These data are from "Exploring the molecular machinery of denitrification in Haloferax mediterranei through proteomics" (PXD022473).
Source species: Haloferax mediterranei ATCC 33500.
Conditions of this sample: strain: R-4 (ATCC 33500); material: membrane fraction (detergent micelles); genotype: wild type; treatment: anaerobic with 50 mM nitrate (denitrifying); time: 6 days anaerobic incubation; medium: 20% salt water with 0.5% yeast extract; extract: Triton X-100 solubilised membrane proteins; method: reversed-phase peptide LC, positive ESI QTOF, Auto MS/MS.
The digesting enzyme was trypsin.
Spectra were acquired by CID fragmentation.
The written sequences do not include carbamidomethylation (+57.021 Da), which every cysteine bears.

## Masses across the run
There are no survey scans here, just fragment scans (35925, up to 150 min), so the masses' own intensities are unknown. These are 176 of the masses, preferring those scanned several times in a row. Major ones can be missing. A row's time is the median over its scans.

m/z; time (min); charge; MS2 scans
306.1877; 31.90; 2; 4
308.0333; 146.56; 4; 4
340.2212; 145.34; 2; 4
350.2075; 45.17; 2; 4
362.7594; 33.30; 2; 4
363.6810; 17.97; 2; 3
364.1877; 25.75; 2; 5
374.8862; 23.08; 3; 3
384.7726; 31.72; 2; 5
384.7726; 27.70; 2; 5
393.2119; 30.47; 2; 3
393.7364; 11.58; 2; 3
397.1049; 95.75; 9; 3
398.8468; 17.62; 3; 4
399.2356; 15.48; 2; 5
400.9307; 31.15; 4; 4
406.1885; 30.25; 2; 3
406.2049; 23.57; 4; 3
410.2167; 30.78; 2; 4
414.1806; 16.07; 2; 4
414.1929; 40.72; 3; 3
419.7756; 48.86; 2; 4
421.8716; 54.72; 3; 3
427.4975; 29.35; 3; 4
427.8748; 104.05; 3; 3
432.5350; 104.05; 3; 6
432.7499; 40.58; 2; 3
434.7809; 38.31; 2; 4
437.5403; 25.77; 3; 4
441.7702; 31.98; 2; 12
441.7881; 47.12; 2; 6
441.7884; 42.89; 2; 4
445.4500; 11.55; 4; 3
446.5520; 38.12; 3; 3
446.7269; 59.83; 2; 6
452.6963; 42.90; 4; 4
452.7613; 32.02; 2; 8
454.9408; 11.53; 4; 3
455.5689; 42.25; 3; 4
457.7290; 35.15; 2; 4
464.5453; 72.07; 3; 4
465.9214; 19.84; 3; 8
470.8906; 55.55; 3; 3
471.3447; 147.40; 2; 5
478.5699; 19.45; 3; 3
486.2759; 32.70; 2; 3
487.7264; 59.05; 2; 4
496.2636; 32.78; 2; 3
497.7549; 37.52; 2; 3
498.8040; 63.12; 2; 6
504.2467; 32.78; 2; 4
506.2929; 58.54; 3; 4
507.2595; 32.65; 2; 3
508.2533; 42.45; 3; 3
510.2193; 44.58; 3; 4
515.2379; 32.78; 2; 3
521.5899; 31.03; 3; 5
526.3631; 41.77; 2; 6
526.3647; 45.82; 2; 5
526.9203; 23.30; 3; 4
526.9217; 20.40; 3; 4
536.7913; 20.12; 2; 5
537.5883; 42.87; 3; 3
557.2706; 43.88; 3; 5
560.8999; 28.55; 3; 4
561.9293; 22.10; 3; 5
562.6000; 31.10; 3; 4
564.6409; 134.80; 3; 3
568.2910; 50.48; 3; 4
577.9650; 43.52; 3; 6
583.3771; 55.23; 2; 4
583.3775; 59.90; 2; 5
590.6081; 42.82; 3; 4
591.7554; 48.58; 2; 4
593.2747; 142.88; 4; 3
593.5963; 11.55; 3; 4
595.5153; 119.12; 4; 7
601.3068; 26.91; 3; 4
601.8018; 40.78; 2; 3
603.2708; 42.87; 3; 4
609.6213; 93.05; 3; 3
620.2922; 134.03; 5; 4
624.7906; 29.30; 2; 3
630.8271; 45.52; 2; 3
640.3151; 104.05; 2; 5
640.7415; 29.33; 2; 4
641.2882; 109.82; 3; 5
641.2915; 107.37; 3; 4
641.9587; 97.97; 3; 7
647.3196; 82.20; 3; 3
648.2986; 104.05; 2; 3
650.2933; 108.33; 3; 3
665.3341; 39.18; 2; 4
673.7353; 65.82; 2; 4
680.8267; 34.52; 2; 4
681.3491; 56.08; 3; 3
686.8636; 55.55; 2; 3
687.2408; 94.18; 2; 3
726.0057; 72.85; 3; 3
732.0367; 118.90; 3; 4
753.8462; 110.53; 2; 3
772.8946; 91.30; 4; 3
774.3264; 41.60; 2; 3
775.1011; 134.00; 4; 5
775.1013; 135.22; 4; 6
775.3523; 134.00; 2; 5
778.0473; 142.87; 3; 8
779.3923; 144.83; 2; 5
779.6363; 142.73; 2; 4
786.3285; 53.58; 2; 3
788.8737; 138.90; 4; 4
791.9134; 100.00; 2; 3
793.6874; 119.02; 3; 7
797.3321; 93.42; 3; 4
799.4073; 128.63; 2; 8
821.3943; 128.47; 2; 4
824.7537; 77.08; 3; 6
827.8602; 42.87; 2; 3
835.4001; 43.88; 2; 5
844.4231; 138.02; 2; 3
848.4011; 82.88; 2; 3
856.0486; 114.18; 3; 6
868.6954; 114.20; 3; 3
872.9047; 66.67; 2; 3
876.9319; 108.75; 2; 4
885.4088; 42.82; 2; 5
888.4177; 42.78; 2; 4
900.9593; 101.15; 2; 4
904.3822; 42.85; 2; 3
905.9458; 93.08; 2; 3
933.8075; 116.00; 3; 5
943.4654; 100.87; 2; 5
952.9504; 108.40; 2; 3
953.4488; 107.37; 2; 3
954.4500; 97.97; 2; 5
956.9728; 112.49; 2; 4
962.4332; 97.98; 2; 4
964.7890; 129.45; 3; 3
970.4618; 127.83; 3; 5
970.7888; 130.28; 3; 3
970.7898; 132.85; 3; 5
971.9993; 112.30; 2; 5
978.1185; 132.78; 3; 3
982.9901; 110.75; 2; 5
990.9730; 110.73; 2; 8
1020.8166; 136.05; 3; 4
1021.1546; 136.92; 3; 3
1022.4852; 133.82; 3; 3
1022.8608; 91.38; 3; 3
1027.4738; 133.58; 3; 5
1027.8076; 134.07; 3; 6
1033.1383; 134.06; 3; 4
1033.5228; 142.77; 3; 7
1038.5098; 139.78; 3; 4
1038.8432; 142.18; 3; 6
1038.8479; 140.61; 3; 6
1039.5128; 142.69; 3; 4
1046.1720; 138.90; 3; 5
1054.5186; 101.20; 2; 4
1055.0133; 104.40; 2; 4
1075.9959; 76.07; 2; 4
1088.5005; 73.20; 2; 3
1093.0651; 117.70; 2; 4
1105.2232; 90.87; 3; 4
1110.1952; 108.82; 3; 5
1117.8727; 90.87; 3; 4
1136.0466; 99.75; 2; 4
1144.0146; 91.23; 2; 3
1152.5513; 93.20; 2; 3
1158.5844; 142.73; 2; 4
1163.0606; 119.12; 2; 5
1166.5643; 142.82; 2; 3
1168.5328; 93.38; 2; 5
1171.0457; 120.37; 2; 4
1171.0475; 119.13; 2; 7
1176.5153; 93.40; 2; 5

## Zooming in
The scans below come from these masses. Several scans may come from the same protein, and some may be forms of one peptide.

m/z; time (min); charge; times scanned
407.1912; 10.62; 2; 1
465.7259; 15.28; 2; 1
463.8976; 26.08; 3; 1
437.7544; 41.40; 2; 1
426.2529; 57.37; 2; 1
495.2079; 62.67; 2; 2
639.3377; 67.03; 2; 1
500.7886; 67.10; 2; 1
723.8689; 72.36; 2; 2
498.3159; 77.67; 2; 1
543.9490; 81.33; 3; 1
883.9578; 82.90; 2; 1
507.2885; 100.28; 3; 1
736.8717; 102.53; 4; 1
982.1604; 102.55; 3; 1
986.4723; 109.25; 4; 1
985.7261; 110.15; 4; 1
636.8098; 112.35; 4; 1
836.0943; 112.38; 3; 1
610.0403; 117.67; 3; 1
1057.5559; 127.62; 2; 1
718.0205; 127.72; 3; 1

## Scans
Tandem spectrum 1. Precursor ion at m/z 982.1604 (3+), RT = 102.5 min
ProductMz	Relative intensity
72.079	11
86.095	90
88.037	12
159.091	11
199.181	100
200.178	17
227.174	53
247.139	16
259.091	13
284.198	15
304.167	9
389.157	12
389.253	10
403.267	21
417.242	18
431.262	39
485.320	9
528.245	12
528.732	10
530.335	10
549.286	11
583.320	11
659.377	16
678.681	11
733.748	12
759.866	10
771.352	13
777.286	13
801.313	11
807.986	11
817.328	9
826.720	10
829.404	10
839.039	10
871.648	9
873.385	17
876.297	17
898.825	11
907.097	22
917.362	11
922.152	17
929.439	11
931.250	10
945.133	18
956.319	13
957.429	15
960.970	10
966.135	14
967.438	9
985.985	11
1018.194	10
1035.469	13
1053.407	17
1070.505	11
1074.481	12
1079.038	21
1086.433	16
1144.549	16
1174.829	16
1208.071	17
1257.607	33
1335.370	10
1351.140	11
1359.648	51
Matched peaks: y15 2+ (929.439), y16 2+ +I (985.985), y18 2+ +SV (1079.038), y20 2+ +EE (1208.071), y21 2+ +V (1257.607), y23 2+ +GF (1359.648), b2 +IL (227.174), b3 +G (284.198), b4 +F (431.262), b5 +V (530.335), b6 +E (659.377), y18-NH3 2+ (1070.505), y23-NH3 2+ (1351.140), a2 (199.181), int. EE (259.091), int. GFV (304.167), immonium V (72.079), immonium L/I (86.095), immonium W (159.091)
Best hit: ILGFVEESVIESDRVDDETLDHWLK (prob. 90%)
From: SAM-dependent methyltransferase (HFX_1144, I3R3Q0)

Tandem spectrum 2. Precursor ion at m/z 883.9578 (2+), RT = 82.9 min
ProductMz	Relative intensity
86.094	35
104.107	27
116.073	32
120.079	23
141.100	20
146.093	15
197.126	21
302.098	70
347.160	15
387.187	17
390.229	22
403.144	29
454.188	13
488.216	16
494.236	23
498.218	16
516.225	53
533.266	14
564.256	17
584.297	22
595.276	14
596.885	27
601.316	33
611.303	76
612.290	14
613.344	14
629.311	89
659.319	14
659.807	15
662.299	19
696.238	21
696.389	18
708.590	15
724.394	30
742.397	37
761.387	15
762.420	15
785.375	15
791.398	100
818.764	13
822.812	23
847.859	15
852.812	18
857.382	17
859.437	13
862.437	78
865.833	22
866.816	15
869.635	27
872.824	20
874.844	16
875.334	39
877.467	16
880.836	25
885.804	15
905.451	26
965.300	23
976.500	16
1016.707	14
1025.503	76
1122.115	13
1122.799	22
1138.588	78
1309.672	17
Matched peaks: y4 (494.236), y5 +T (595.276), y7 +PV (791.398), y8 +A (862.437), y9 +Y (1025.503), y10 +L (1138.588), b5 (516.225), b6 +I (629.311), b7 +L (742.397), b8 +Y (905.451), b9 +A (976.500), b2-H2O (197.126), b5-H2O (498.218), b6-H2O (611.303), b7-H2O (724.394), a6 (601.316), a8 (877.467), int. DEG (302.098), int. TDEG (403.144), immonium L/I (86.094), immonium F (120.079)
Best hit: LTDEGILYAPVTFDGR (prob. 90%)
From: SAM-dependent methyltransferase (HFX_1144, I3R3Q0)

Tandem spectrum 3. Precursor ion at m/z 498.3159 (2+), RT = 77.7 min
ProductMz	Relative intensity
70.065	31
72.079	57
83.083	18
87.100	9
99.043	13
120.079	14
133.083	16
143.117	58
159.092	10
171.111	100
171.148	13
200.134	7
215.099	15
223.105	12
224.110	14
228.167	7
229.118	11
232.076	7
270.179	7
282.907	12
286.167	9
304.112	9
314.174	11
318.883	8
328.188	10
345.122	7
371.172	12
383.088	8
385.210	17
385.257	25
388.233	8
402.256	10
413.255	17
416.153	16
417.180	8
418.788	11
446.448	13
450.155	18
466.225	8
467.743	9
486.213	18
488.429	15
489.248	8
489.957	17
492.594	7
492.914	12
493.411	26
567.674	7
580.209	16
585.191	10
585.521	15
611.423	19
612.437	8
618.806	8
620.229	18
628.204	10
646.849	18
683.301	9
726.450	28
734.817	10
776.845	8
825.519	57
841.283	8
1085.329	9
Matched peaks: y3 +PLR (385.257), y5 +IL (611.423), y6 +D (726.450), y7 +V (825.519), b2 +AV (171.111), b3 +V (270.179), b4 +D (385.210), a2 (143.117), int. VDI (328.188), immonium P (70.065), immonium V (72.079)
Best hit: AVVDILPLR (prob. 95%)
From: SAM-dependent methyltransferase (HFX_1144, I3R3Q0)

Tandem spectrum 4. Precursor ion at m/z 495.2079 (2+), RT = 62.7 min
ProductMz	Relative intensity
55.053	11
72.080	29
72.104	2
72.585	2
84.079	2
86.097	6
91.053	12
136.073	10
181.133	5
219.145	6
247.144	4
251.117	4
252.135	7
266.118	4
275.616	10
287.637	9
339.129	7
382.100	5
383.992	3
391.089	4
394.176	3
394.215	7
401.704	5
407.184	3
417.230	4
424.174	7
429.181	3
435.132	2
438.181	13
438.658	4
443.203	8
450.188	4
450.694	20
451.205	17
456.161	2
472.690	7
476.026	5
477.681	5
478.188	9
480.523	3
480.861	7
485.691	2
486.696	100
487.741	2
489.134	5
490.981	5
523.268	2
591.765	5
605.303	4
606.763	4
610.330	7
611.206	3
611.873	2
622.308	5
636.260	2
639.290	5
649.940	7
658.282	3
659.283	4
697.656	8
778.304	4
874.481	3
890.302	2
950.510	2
Matched peaks: no assignments
Best hit: no confident match

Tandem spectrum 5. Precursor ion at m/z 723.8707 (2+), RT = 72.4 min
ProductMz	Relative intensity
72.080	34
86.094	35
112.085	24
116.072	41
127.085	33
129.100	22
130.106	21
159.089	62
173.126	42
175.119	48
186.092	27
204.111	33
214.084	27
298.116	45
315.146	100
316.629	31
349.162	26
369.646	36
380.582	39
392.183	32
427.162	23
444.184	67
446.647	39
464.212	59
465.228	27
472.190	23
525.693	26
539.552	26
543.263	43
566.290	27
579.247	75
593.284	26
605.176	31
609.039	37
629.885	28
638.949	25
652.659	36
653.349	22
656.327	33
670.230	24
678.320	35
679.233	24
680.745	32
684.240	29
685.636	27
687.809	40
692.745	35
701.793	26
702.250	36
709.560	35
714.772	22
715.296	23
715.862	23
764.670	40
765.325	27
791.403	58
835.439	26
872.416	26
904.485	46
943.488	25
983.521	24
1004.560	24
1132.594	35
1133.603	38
Matched peaks: y1 +P (116.072), y5 (579.247), y6 +V (678.320), y7 +L (791.403), y8 +I (904.485), y10 +EV (1132.594), b2 +WQ (315.146), b3 +E (444.184), b4 +V (543.263), b5 +I (656.327), b8 +LVD (983.521), y3-H2O (349.162), b2-NH3 (298.116), b3-NH3 (427.162), immonium V (72.080), immonium L/I (86.094), immonium W (159.089), y10 iso1 (1133.603)
Best hit: WQEVILVDPNHP (prob. 99%)
From: Large ribosomal subunit protein eL15 (rpl15A, I3R1Z8)

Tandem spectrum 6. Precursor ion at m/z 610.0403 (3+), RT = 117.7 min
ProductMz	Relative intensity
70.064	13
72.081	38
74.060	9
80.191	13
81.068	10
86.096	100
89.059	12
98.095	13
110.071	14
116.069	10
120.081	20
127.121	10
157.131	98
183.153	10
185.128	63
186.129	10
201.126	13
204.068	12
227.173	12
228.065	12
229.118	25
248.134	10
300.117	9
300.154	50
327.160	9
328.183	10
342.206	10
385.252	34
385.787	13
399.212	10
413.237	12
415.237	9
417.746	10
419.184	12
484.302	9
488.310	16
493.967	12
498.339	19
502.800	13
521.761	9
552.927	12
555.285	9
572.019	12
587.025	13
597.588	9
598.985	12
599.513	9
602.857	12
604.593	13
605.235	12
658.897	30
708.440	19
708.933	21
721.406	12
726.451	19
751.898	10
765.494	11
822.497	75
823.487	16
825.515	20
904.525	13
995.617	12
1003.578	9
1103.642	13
Compared with scan 3, the neutral mass is about 832.48 Da heavier. The peaks in common include that scan's y3, y6 and y7. Moved by the same mass: that scan's b2 to 1003.578 (b10 here).
Matched peaks: y3 +PLR (385.252), y4 +L (498.339), y6 +DI (726.451), y7 +V (825.515), y9 +AV (995.617), y12 2+ +IAH (658.897), y13 2+ +V (708.440), y15 2+ +DL (822.497), b2 +AI (185.128), b3 +D (300.154), b4 +L (413.237), b9 (904.525), b10 +V (1003.578), a2 (157.131), int. IL (227.173), int. ID (229.118), int. DLV (328.183), immonium P (70.064), immonium V (72.081), immonium L/I (86.096), immonium H (110.071)
Best hit: AIDLVIAHAVVDILPLR (prob. 99%)
From: SAM-dependent methyltransferase (HFX_1144, I3R3Q0)

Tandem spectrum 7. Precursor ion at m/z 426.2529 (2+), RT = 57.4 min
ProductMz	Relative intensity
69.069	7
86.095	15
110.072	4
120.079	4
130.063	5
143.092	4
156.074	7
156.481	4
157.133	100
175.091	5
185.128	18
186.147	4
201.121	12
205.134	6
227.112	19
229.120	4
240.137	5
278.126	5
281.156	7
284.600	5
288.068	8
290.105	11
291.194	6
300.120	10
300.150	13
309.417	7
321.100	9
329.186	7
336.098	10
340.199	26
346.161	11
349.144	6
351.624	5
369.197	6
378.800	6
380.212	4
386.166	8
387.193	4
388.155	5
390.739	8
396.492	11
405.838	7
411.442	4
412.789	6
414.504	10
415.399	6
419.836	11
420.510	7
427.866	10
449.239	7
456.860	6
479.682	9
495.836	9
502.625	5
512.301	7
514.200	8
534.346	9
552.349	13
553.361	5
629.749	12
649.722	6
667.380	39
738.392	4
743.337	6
Matched peaks: y1 +H (156.074), y2 +A (227.112), y3 +I (340.199), y5 +LV (552.349), y6 +D (667.380), y7 2+ +I (390.739), b2 +AI (185.128), b3 +D (300.150), b5 +LV (512.301), a2 (157.133), int. ID-CO (201.121), int. ID (229.120), immonium L/I (86.095), immonium H (110.072)
Best hit: AIDLVIAH (prob. 98%)
From: SAM-dependent methyltransferase (HFX_1144, I3R3Q0)

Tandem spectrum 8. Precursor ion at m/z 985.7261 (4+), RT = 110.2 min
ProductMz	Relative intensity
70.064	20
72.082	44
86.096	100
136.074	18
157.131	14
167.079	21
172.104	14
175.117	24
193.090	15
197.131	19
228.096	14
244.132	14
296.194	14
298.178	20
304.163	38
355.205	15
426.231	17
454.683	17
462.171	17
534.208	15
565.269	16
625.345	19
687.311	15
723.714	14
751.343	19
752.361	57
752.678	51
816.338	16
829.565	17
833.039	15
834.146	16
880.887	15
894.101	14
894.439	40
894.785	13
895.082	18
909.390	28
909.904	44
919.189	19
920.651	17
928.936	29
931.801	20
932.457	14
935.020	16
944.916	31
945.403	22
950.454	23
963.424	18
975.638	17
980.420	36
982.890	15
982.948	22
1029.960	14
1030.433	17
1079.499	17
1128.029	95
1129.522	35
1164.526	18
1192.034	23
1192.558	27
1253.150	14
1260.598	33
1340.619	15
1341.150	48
Matched peaks: y1 +R (175.117), y2 +E (304.163), y4 +DD (534.208), y8 (980.420), y12 2+ (751.343), y15 2+ +GSD (880.887), y16 2+ +G (909.390), y17 2+ +A (944.916), y19 2+ +VA (1029.960), y20 2+ +V (1079.499), y21 2+ +P (1128.029), y21 3+ (752.361), y23 2+ +GA (1192.034), y26 2+ +PSL (1340.619), y26 3+ (894.101), y27 3+ +L (931.801), b13 (1260.598), b11-H2O (1030.433), b12-H2O (1129.522), int. PVV (296.194), int. PSLGA (426.231), immonium P (70.064), immonium V (72.082), immonium L/I (86.096), y26 3+ iso1 (894.439)
Best hit: AGPDTGSDLFSVLPSLGAPVVAAGGSDWVVHPPHDDDER (prob. 90%)
From: SAM-dependent methyltransferase (HFX_1144, I3R3Q0)

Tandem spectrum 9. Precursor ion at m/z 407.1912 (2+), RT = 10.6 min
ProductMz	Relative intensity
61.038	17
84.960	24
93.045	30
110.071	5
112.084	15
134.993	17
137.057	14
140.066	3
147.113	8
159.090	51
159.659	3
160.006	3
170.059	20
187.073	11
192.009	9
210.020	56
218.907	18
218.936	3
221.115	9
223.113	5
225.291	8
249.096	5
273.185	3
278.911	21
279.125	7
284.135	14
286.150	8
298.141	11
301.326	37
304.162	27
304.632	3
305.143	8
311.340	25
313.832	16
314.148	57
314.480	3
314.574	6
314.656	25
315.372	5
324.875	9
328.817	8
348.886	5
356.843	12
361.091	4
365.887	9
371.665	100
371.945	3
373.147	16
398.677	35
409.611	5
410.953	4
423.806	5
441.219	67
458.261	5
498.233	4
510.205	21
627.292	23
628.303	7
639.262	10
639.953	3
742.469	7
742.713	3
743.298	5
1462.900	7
Matched peaks: y2 +ER (304.162), y3 +H (441.219), y4 +G (498.233), b4 (373.147), b5 +H (510.205), b6 +E (639.262), y2-H2O (286.150), precursor-NH3 2+ (398.677), immonium H (110.071)
Best hit: SMPGHER (prob. 85%)
From: Delta-aminolevulinic acid dehydratase (hemB, I3R0S8)

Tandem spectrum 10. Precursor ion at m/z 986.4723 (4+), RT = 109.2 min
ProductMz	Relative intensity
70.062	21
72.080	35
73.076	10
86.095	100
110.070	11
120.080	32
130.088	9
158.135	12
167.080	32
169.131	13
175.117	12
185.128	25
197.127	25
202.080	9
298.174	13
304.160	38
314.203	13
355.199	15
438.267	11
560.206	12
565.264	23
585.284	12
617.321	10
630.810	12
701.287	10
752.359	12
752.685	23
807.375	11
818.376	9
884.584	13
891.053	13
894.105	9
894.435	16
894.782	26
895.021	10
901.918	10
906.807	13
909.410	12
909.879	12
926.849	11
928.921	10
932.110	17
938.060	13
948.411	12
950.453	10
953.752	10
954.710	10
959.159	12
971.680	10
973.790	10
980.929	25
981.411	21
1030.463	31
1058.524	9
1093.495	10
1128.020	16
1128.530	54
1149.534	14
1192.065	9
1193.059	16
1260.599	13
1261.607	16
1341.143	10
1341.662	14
Matched peaks: y1 +R (175.117), y2 +E (304.160), y16 2+ (909.410), y21 2+ (1128.020), y21 3+ (752.359), y23 2+ +GA (1192.065), y26 3+ +PSL (894.105), b8 (701.287), b13 (1260.599), b11-H2O (1030.463), int. PSLG (355.199), immonium P (70.062), immonium V (72.080), immonium L/I (86.095), immonium H (110.070), immonium F (120.080), y26 3+ iso1 (894.435), y21 2+ iso1 (1128.530), b13 iso1 (1261.607)
Best hit: AGPDTGSDLFSVLPSLGAPVVAAGGSDWVVHPPHDDDER at M+3 (prob. 30%)
From: SAM-dependent methyltransferase (HFX_1144, I3R3Q0), if the peptide is right

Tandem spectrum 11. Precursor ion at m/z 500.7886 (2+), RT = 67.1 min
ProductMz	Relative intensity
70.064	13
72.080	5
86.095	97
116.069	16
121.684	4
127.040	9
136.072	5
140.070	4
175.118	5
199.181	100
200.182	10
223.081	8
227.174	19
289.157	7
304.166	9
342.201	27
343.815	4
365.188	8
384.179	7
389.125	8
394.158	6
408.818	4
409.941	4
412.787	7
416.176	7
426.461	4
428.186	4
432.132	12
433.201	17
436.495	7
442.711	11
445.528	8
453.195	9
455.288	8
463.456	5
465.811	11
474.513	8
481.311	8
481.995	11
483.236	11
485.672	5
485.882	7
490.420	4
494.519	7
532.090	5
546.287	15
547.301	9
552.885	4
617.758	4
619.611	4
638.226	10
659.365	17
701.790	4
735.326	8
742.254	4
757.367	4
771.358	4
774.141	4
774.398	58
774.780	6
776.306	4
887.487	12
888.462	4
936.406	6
Matched peaks: y1 +R (175.118), y2 +E (304.166), y3 +E (433.201), y4 +L (546.287), y5 +L (659.365), y6 +D (774.398), y7 +I (887.487), b2 +LI (227.174), b3 +D (342.201), b4 +L (455.288), y3-NH3 (416.176), y6-NH3 (757.367), a2 (199.181), immonium L/I (86.095)
Best hit: LIDLLEER (prob. 99%)
From: SAM-dependent methyltransferase (HFX_1144, I3R3Q0)

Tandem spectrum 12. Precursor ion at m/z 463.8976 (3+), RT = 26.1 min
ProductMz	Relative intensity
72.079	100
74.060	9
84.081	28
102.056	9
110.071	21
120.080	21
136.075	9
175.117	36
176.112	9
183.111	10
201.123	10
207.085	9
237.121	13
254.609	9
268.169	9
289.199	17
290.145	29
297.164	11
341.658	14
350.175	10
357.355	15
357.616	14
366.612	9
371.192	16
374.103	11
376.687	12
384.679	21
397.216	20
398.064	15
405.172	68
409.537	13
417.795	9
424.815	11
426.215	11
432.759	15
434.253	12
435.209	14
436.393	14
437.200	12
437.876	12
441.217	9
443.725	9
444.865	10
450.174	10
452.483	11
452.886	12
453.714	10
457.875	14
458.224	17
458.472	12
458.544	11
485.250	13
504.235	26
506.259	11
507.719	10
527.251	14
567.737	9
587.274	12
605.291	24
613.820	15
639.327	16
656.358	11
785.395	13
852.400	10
Matched peaks: y1 +R (175.117), y2 +D (290.145), y3 +D (405.172), y4 +V (504.235), y5 +T (605.291), y10 2+ (613.820), b4 (485.250), b5 +K(carb) (656.358), b6 +E (785.395), b7 2+ +T (443.725), y5-H2O (587.274), b5-NH3 (639.327), b7-NH3 2+ (435.209), precursor-NH3 3+ (458.224), int. TV (201.123), immonium V (72.079), immonium T (74.060), immonium E (102.056), immonium H (110.071), immonium Y (136.075)
Best hit: YLHAK(carb)ETVDDR (prob. 85%)
From: SAM-dependent methyltransferase (HFX_1144, I3R3Q0)

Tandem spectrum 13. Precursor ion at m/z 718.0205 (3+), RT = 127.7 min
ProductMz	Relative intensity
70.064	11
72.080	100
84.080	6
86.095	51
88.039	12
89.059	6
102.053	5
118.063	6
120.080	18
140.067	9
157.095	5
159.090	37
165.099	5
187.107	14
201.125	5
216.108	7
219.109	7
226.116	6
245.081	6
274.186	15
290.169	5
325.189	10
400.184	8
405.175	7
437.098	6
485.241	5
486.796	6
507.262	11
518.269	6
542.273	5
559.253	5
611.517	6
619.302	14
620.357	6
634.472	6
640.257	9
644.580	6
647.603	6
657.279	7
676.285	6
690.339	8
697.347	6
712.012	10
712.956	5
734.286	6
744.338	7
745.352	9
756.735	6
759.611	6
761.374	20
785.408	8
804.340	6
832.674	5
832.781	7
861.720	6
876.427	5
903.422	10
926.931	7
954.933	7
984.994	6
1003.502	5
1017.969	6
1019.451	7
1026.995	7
Matched peaks: no assignments
Best hit: no reliable match

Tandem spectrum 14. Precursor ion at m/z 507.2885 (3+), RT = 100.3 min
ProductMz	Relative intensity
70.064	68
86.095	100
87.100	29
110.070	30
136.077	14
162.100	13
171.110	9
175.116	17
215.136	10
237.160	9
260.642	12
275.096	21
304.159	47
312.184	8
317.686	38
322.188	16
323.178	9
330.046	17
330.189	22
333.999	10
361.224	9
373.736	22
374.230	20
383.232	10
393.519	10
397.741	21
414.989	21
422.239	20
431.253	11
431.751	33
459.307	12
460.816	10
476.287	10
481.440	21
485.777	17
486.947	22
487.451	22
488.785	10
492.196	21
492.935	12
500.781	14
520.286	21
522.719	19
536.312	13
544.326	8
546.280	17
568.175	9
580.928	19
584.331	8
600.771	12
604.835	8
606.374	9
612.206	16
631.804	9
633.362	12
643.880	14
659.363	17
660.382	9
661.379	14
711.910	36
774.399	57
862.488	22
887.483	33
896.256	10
Compared with scan 11, the neutral mass is about 519.28 Da heavier. Shared peaks include scan 11's y1, y2, y4, y5, y6 and y7.
Matched peaks: y1 +R (175.116), y2 +E (304.159), y4 +LE (546.280), y5 +L (659.363), y5 2+ (330.189), y6 +D (774.399), y7 +I (887.483), y8 2+ +L (500.781), y10 2+ +AH (604.835), y11 2+ +L (661.379), y12 2+ +T (711.910), b4 (383.232), b5 +H (520.286), b6 +L (633.362), b7 2+ +I (373.736), b8 2+ +D (431.253), b10 2+ +LL (544.326), b8-H2O 2+ (422.239), a2 (171.110), int. LAH (322.188), immonium P (70.064), immonium L/I (86.095), immonium H (110.070)
Best hit: PTLAHLIDLLEER (prob. 99%)
From: SAM-dependent methyltransferase (HFX_1144, I3R3Q0)

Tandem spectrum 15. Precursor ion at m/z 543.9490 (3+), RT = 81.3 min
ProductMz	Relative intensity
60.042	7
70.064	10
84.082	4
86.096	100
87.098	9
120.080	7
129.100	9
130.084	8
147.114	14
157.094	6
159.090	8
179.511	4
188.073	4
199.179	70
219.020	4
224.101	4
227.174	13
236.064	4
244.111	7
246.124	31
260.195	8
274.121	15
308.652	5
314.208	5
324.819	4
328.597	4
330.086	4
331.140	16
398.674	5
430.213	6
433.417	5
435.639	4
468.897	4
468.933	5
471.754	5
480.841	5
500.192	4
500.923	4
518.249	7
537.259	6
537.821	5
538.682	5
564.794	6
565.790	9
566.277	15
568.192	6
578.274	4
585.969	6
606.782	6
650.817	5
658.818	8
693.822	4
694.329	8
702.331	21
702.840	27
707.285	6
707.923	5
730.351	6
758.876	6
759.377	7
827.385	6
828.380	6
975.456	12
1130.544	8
Matched peaks: y1 +K (147.114), y2 +I (260.195), y7 (827.385), y9 2+ +VF (537.259), y10 +G (1130.544), y11 2+ +W (658.818), y12 2+ +S (702.331), y13 2+ +L (758.876), b2 +LL (227.174), b3 +S (314.208), y1-NH3 (130.084), y12-NH3 2+ (693.822), a2 (199.179), int. SWG (331.140), immonium L/I (86.096), immonium F (120.080), immonium W (159.090), immonium L/I iso1 (87.098), y13 2+ iso1 (759.377)
Best hit: LLSWGVFDAHDEIK (prob. 99%)
From: SAM-dependent methyltransferase (HFX_1144, I3R3Q0)

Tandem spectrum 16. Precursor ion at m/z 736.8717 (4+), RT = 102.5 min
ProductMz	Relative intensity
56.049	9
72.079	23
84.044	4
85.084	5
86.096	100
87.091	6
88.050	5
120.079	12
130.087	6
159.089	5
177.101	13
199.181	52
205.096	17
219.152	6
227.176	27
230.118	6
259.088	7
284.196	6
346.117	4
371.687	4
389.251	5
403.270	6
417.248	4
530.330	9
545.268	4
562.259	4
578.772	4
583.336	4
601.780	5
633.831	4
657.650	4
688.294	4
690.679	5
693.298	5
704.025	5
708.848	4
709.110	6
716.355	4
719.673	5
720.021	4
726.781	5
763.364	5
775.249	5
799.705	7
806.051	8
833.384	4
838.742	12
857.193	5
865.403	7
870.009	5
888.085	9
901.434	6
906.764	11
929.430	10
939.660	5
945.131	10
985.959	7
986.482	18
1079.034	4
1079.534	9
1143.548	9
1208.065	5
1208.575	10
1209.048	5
The same neutral mass as scan 1, at another charge and at about the same time. The peaks in common include scan 1's b2, b3, b5, y15 2+, y18 2+ and y20 2+.
Matched peaks: y4 (583.336), y15 2+ (929.430), y16 2+ +I (985.959), y16 3+ (657.650), y17 3+ +V (690.679), y18 2+ +S (1079.034), y18 3+ (719.673), y19 2+ +E (1143.548), y20 2+ +E (1208.065), y21 3+ +V (838.742), y23 3+ +GF (906.764), b2 +IL (227.176), b3 +G (284.196), b5 +FV (530.330), y1-NH3 (130.087), a2 (199.181), int. GF-CO (177.101), int. GF (205.096), int. LGFV (417.248), immonium V (72.079), immonium E-H2O (84.044), immonium L/I (86.096), immonium F (120.079), immonium W (159.089), y18 2+ iso1 (1079.534), y20 2+ iso1 (1208.575)
Best hit: ILGFVEESVIESDRVDDETLDHWLK (prob. 90%)
From: SAM-dependent methyltransferase (HFX_1144, I3R3Q0)

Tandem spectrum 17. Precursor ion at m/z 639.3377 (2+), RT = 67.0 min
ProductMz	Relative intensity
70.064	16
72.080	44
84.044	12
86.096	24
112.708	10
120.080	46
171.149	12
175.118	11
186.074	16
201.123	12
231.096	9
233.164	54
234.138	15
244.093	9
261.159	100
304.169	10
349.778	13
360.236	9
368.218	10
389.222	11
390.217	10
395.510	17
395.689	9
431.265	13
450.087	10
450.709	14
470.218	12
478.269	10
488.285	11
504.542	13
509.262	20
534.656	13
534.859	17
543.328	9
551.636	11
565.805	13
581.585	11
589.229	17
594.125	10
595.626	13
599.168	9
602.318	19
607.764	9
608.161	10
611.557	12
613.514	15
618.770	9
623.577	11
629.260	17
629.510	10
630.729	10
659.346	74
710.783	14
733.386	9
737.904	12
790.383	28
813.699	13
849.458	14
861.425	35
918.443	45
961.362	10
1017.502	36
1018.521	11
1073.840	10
Matched peaks: y1 +R (175.118), y6 (602.318), y7 +G (659.346), y8 +M (790.383), y9 +A (861.425), y10 +G (918.443), y11 +V (1017.502), y11 2+ (509.262), y12 2+ +L (565.805), b2 +FL (261.159), b5 +VGA (488.285), a2 (233.164), int. GDA (244.093), immonium V (72.080), immonium L/I (86.096), immonium F (120.080)
Best hit: FLVGAMGGDAALR (prob. 99%)
From: Cobyrinic acid ac-diamide synthase (pta, I3R3A5)

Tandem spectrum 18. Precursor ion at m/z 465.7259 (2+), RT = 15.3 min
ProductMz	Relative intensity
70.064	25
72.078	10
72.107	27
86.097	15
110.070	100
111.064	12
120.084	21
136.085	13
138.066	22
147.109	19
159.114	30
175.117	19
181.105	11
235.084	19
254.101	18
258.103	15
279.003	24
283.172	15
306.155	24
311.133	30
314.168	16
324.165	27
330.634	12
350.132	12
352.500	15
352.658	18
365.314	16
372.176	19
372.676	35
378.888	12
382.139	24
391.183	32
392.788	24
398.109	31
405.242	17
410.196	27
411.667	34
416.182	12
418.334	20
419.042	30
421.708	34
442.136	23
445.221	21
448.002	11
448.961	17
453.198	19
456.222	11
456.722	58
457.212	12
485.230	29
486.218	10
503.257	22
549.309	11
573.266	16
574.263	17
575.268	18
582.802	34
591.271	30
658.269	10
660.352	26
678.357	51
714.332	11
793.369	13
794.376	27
Matched peaks: y1 +R (175.117), y4 +QFV (549.309), y5 +E (678.357), y6 +D (793.369), b3 +HDE (382.139), y5-H2O (660.352), b2-H2O (235.084), precursor-H2O 2+ (456.722), precursor-NH3 2+ (457.212), immonium V (72.078), immonium H (110.070), immonium F (120.084)
Best hit: HDEQFVR (prob. 95%)
From: SAM-dependent methyltransferase (HFX_1144, I3R3Q0)

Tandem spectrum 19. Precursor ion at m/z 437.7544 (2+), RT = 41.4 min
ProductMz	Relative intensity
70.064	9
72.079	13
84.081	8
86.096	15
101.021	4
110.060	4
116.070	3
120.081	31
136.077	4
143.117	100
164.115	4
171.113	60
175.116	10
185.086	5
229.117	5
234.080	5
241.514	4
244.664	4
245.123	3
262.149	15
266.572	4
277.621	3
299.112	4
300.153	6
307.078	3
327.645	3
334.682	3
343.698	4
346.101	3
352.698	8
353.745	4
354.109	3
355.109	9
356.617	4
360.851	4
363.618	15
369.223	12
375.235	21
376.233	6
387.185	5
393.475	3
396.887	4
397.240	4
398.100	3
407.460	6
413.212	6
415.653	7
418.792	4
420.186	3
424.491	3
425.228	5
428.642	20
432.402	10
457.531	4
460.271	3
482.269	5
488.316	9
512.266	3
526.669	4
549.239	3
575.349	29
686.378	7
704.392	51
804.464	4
Matched peaks: y1 +R (175.116), y2 +S (262.149), y3 +L (375.235), y4 +L (488.316), y4 2+ (244.664), y5 +S (575.349), y6 +E (704.392), y6 2+ (352.698), b2 +AV (171.113), b3 +E (300.153), b4 +S (387.185), y2-NH3 (245.123), y6-H2O (686.378), y6-H2O 2+ (343.698), b5-H2O (482.269), a2 (143.117), int. VE (229.117), immonium V (72.079), immonium L/I (86.096)
Best hit: AVESLLSR (prob. 99%)
From: SAM-dependent methyltransferase (HFX_1144, I3R3Q0)

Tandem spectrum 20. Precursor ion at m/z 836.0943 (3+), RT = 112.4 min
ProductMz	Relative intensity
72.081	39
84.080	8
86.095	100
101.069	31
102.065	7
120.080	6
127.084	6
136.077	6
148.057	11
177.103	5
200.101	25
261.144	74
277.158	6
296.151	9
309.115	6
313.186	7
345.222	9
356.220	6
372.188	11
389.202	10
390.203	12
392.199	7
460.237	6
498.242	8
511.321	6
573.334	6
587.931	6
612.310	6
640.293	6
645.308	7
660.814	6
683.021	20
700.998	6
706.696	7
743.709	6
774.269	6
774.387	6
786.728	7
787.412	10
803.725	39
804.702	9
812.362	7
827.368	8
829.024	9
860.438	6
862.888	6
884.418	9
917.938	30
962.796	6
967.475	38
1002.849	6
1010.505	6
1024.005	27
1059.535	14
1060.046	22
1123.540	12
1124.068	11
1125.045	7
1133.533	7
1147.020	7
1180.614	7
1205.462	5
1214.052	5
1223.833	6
Matched peaks: y2 +LE (261.144), y3 +Q (389.202), y4 +A (460.237), y5 +L (573.334), y7 +DV (787.412), b16 2+ (860.438), b17 2+ +D (917.938), b18 2+ +V (967.475), b19 2+ +L (1024.005), b20 2+ +A (1059.535), int. AQ (200.101), int. QLA (313.186), immonium V (72.081), immonium L/I (86.095), immonium Q (101.069), immonium Y (136.077)
Best hit: HGQLASDELAYIAHNVDVLAQLE (prob. 90%)
From: SAM-dependent methyltransferase (HFX_1144, I3R3Q0)

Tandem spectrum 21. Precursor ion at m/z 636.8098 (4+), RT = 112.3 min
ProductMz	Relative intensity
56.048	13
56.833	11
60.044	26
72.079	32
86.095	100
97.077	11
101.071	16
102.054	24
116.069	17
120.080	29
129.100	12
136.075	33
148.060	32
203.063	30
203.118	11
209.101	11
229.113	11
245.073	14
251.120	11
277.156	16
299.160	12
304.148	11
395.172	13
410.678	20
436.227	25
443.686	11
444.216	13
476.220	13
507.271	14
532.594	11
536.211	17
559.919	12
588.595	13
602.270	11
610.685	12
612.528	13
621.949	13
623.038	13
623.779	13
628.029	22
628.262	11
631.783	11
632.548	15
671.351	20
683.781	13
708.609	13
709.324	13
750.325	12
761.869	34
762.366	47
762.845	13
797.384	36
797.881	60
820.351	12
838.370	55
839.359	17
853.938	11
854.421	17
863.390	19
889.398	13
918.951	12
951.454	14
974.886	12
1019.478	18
Matched peaks: y1 +E (148.060), y11 2+ (623.779), y13 2+ +YI (761.869), y14 2+ +A (797.384), y15 2+ +L (853.938), y18 2+ +SDE (1019.478), b4 (436.227), b5 +A (507.271), b7 +SD (709.324), b8 +E (838.370), b9 +L (951.454), b8-H2O (820.351), b8-H2O 2+ (410.678), precursor-NH3 4+ (632.548), immonium S (60.044), immonium V (72.079), immonium L/I (86.095), immonium Q (101.071), immonium E (102.054), immonium Y (136.075), y13 2+ iso1 (762.366), y14 2+ iso1 (797.881)
Best hit: HGQLASDELAYIAHNVDVLAQLE plus a calcium ion in place of two protons (+37.947 Da), site not determined (prob. 40%)
From: SAM-dependent methyltransferase (HFX_1144, I3R3Q0), if the peptide is right

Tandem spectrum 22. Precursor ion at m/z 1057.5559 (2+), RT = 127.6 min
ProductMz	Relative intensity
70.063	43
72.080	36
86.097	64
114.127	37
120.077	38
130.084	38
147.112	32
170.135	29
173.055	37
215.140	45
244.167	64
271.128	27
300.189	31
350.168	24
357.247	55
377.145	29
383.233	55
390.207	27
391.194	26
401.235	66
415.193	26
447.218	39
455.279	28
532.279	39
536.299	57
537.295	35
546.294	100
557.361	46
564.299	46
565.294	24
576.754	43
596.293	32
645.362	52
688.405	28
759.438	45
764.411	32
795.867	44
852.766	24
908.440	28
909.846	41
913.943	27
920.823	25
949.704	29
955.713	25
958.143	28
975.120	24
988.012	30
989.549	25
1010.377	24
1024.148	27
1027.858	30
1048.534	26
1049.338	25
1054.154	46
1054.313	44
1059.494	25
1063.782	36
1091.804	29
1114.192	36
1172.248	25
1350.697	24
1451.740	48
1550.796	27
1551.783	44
Matched peaks: y1 +K (147.112), y2 +P (244.167), y3 +L (357.247), y5 +TV (557.361), y6 +M (688.405), y7 +A (759.438), y12 (1350.697), y13 +T (1451.740), y14 +V (1550.796), b3 +VSL (300.189), b4 +T (401.235), b5 +Y (564.299), b7 +VT (764.411), y1-NH3 (130.084), b4-H2O (383.233), b5-H2O (546.294), b6-H2O (645.362), precursor-H2O 2+ (1048.534), immonium P (70.063), immonium V (72.080), immonium L/I (86.097)
Best hit: VSLTYVTSDLFEAMTVLPK (prob. 99%)
From: SAM-dependent methyltransferase (HFX_1144, I3R3Q0)

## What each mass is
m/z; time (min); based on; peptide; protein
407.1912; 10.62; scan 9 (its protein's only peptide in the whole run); SMPGHER; hemB (rests on one peptide)
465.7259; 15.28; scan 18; HDEQFVR; SAM-dependent methyltransferase (I3R3Q0)
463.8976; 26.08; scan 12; YLHAK(carb)ETVDDR; SAM-dependent methyltransferase (I3R3Q0)
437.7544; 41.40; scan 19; AVESLLSR; SAM-dependent methyltransferase (I3R3Q0)
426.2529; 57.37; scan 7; AIDLVIAH; SAM-dependent methyltransferase (I3R3Q0)
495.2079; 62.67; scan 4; unknown; -
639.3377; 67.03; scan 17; FLVGAMGGDAALR; pta
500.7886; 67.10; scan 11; LIDLLEER; SAM-dependent methyltransferase (I3R3Q0)
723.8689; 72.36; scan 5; WQEVILVDPNHP; rpl15A
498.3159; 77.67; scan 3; AVVDILPLR; SAM-dependent methyltransferase (I3R3Q0)
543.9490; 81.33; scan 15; LLSWGVFDAHDEIK; SAM-dependent methyltransferase (I3R3Q0)
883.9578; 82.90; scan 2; LTDEGILYAPVTFDGR; SAM-dependent methyltransferase (I3R3Q0)
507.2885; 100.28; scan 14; PTLAHLIDLLEER; SAM-dependent methyltransferase (I3R3Q0)
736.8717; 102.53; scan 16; ILGFVEESVIESDRVDDETLDHWLK; SAM-dependent methyltransferase (I3R3Q0)
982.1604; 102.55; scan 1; ILGFVEESVIESDRVDDETLDHWLK; SAM-dependent methyltransferase (I3R3Q0)
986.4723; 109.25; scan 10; AGPDTGSDLFSVLPSLGAPVVAAGGSDWVVHPPHDDDER at M+3 (only a guess); SAM-dependent methyltransferase (I3R3Q0), if the peptide is right
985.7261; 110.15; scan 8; AGPDTGSDLFSVLPSLGAPVVAAGGSDWVVHPPHDDDER; SAM-dependent methyltransferase (I3R3Q0)
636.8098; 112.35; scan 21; HGQLASDELAYIAHNVDVLAQLE and a calcium ion in place of two protons (+37.947 Da), position not fixed by the fragments (only a guess); SAM-dependent methyltransferase (I3R3Q0), if the peptide is right
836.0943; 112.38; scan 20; HGQLASDELAYIAHNVDVLAQLE; SAM-dependent methyltransferase (I3R3Q0)
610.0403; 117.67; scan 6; AIDLVIAHAVVDILPLR; SAM-dependent methyltransferase (I3R3Q0)
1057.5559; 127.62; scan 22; VSLTYVTSDLFEAMTVLPK; SAM-dependent methyltransferase (I3R3Q0)
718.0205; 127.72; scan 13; unknown; -

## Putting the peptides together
- Scans 1, 2, 3, 6, 7, 8, 11, 12, 14, 15, 16, 18, 19, 20 and 22: 14 peptides of SAM-dependent methyltransferase (HFX_1144, I3R3Q0). These scans cover residues 4-21, 26-38, 63-76, 121-156, 158-181, 208-246, 252-276 and 279-301 of its 301 residues. Scans 10 and 21 may belong here too.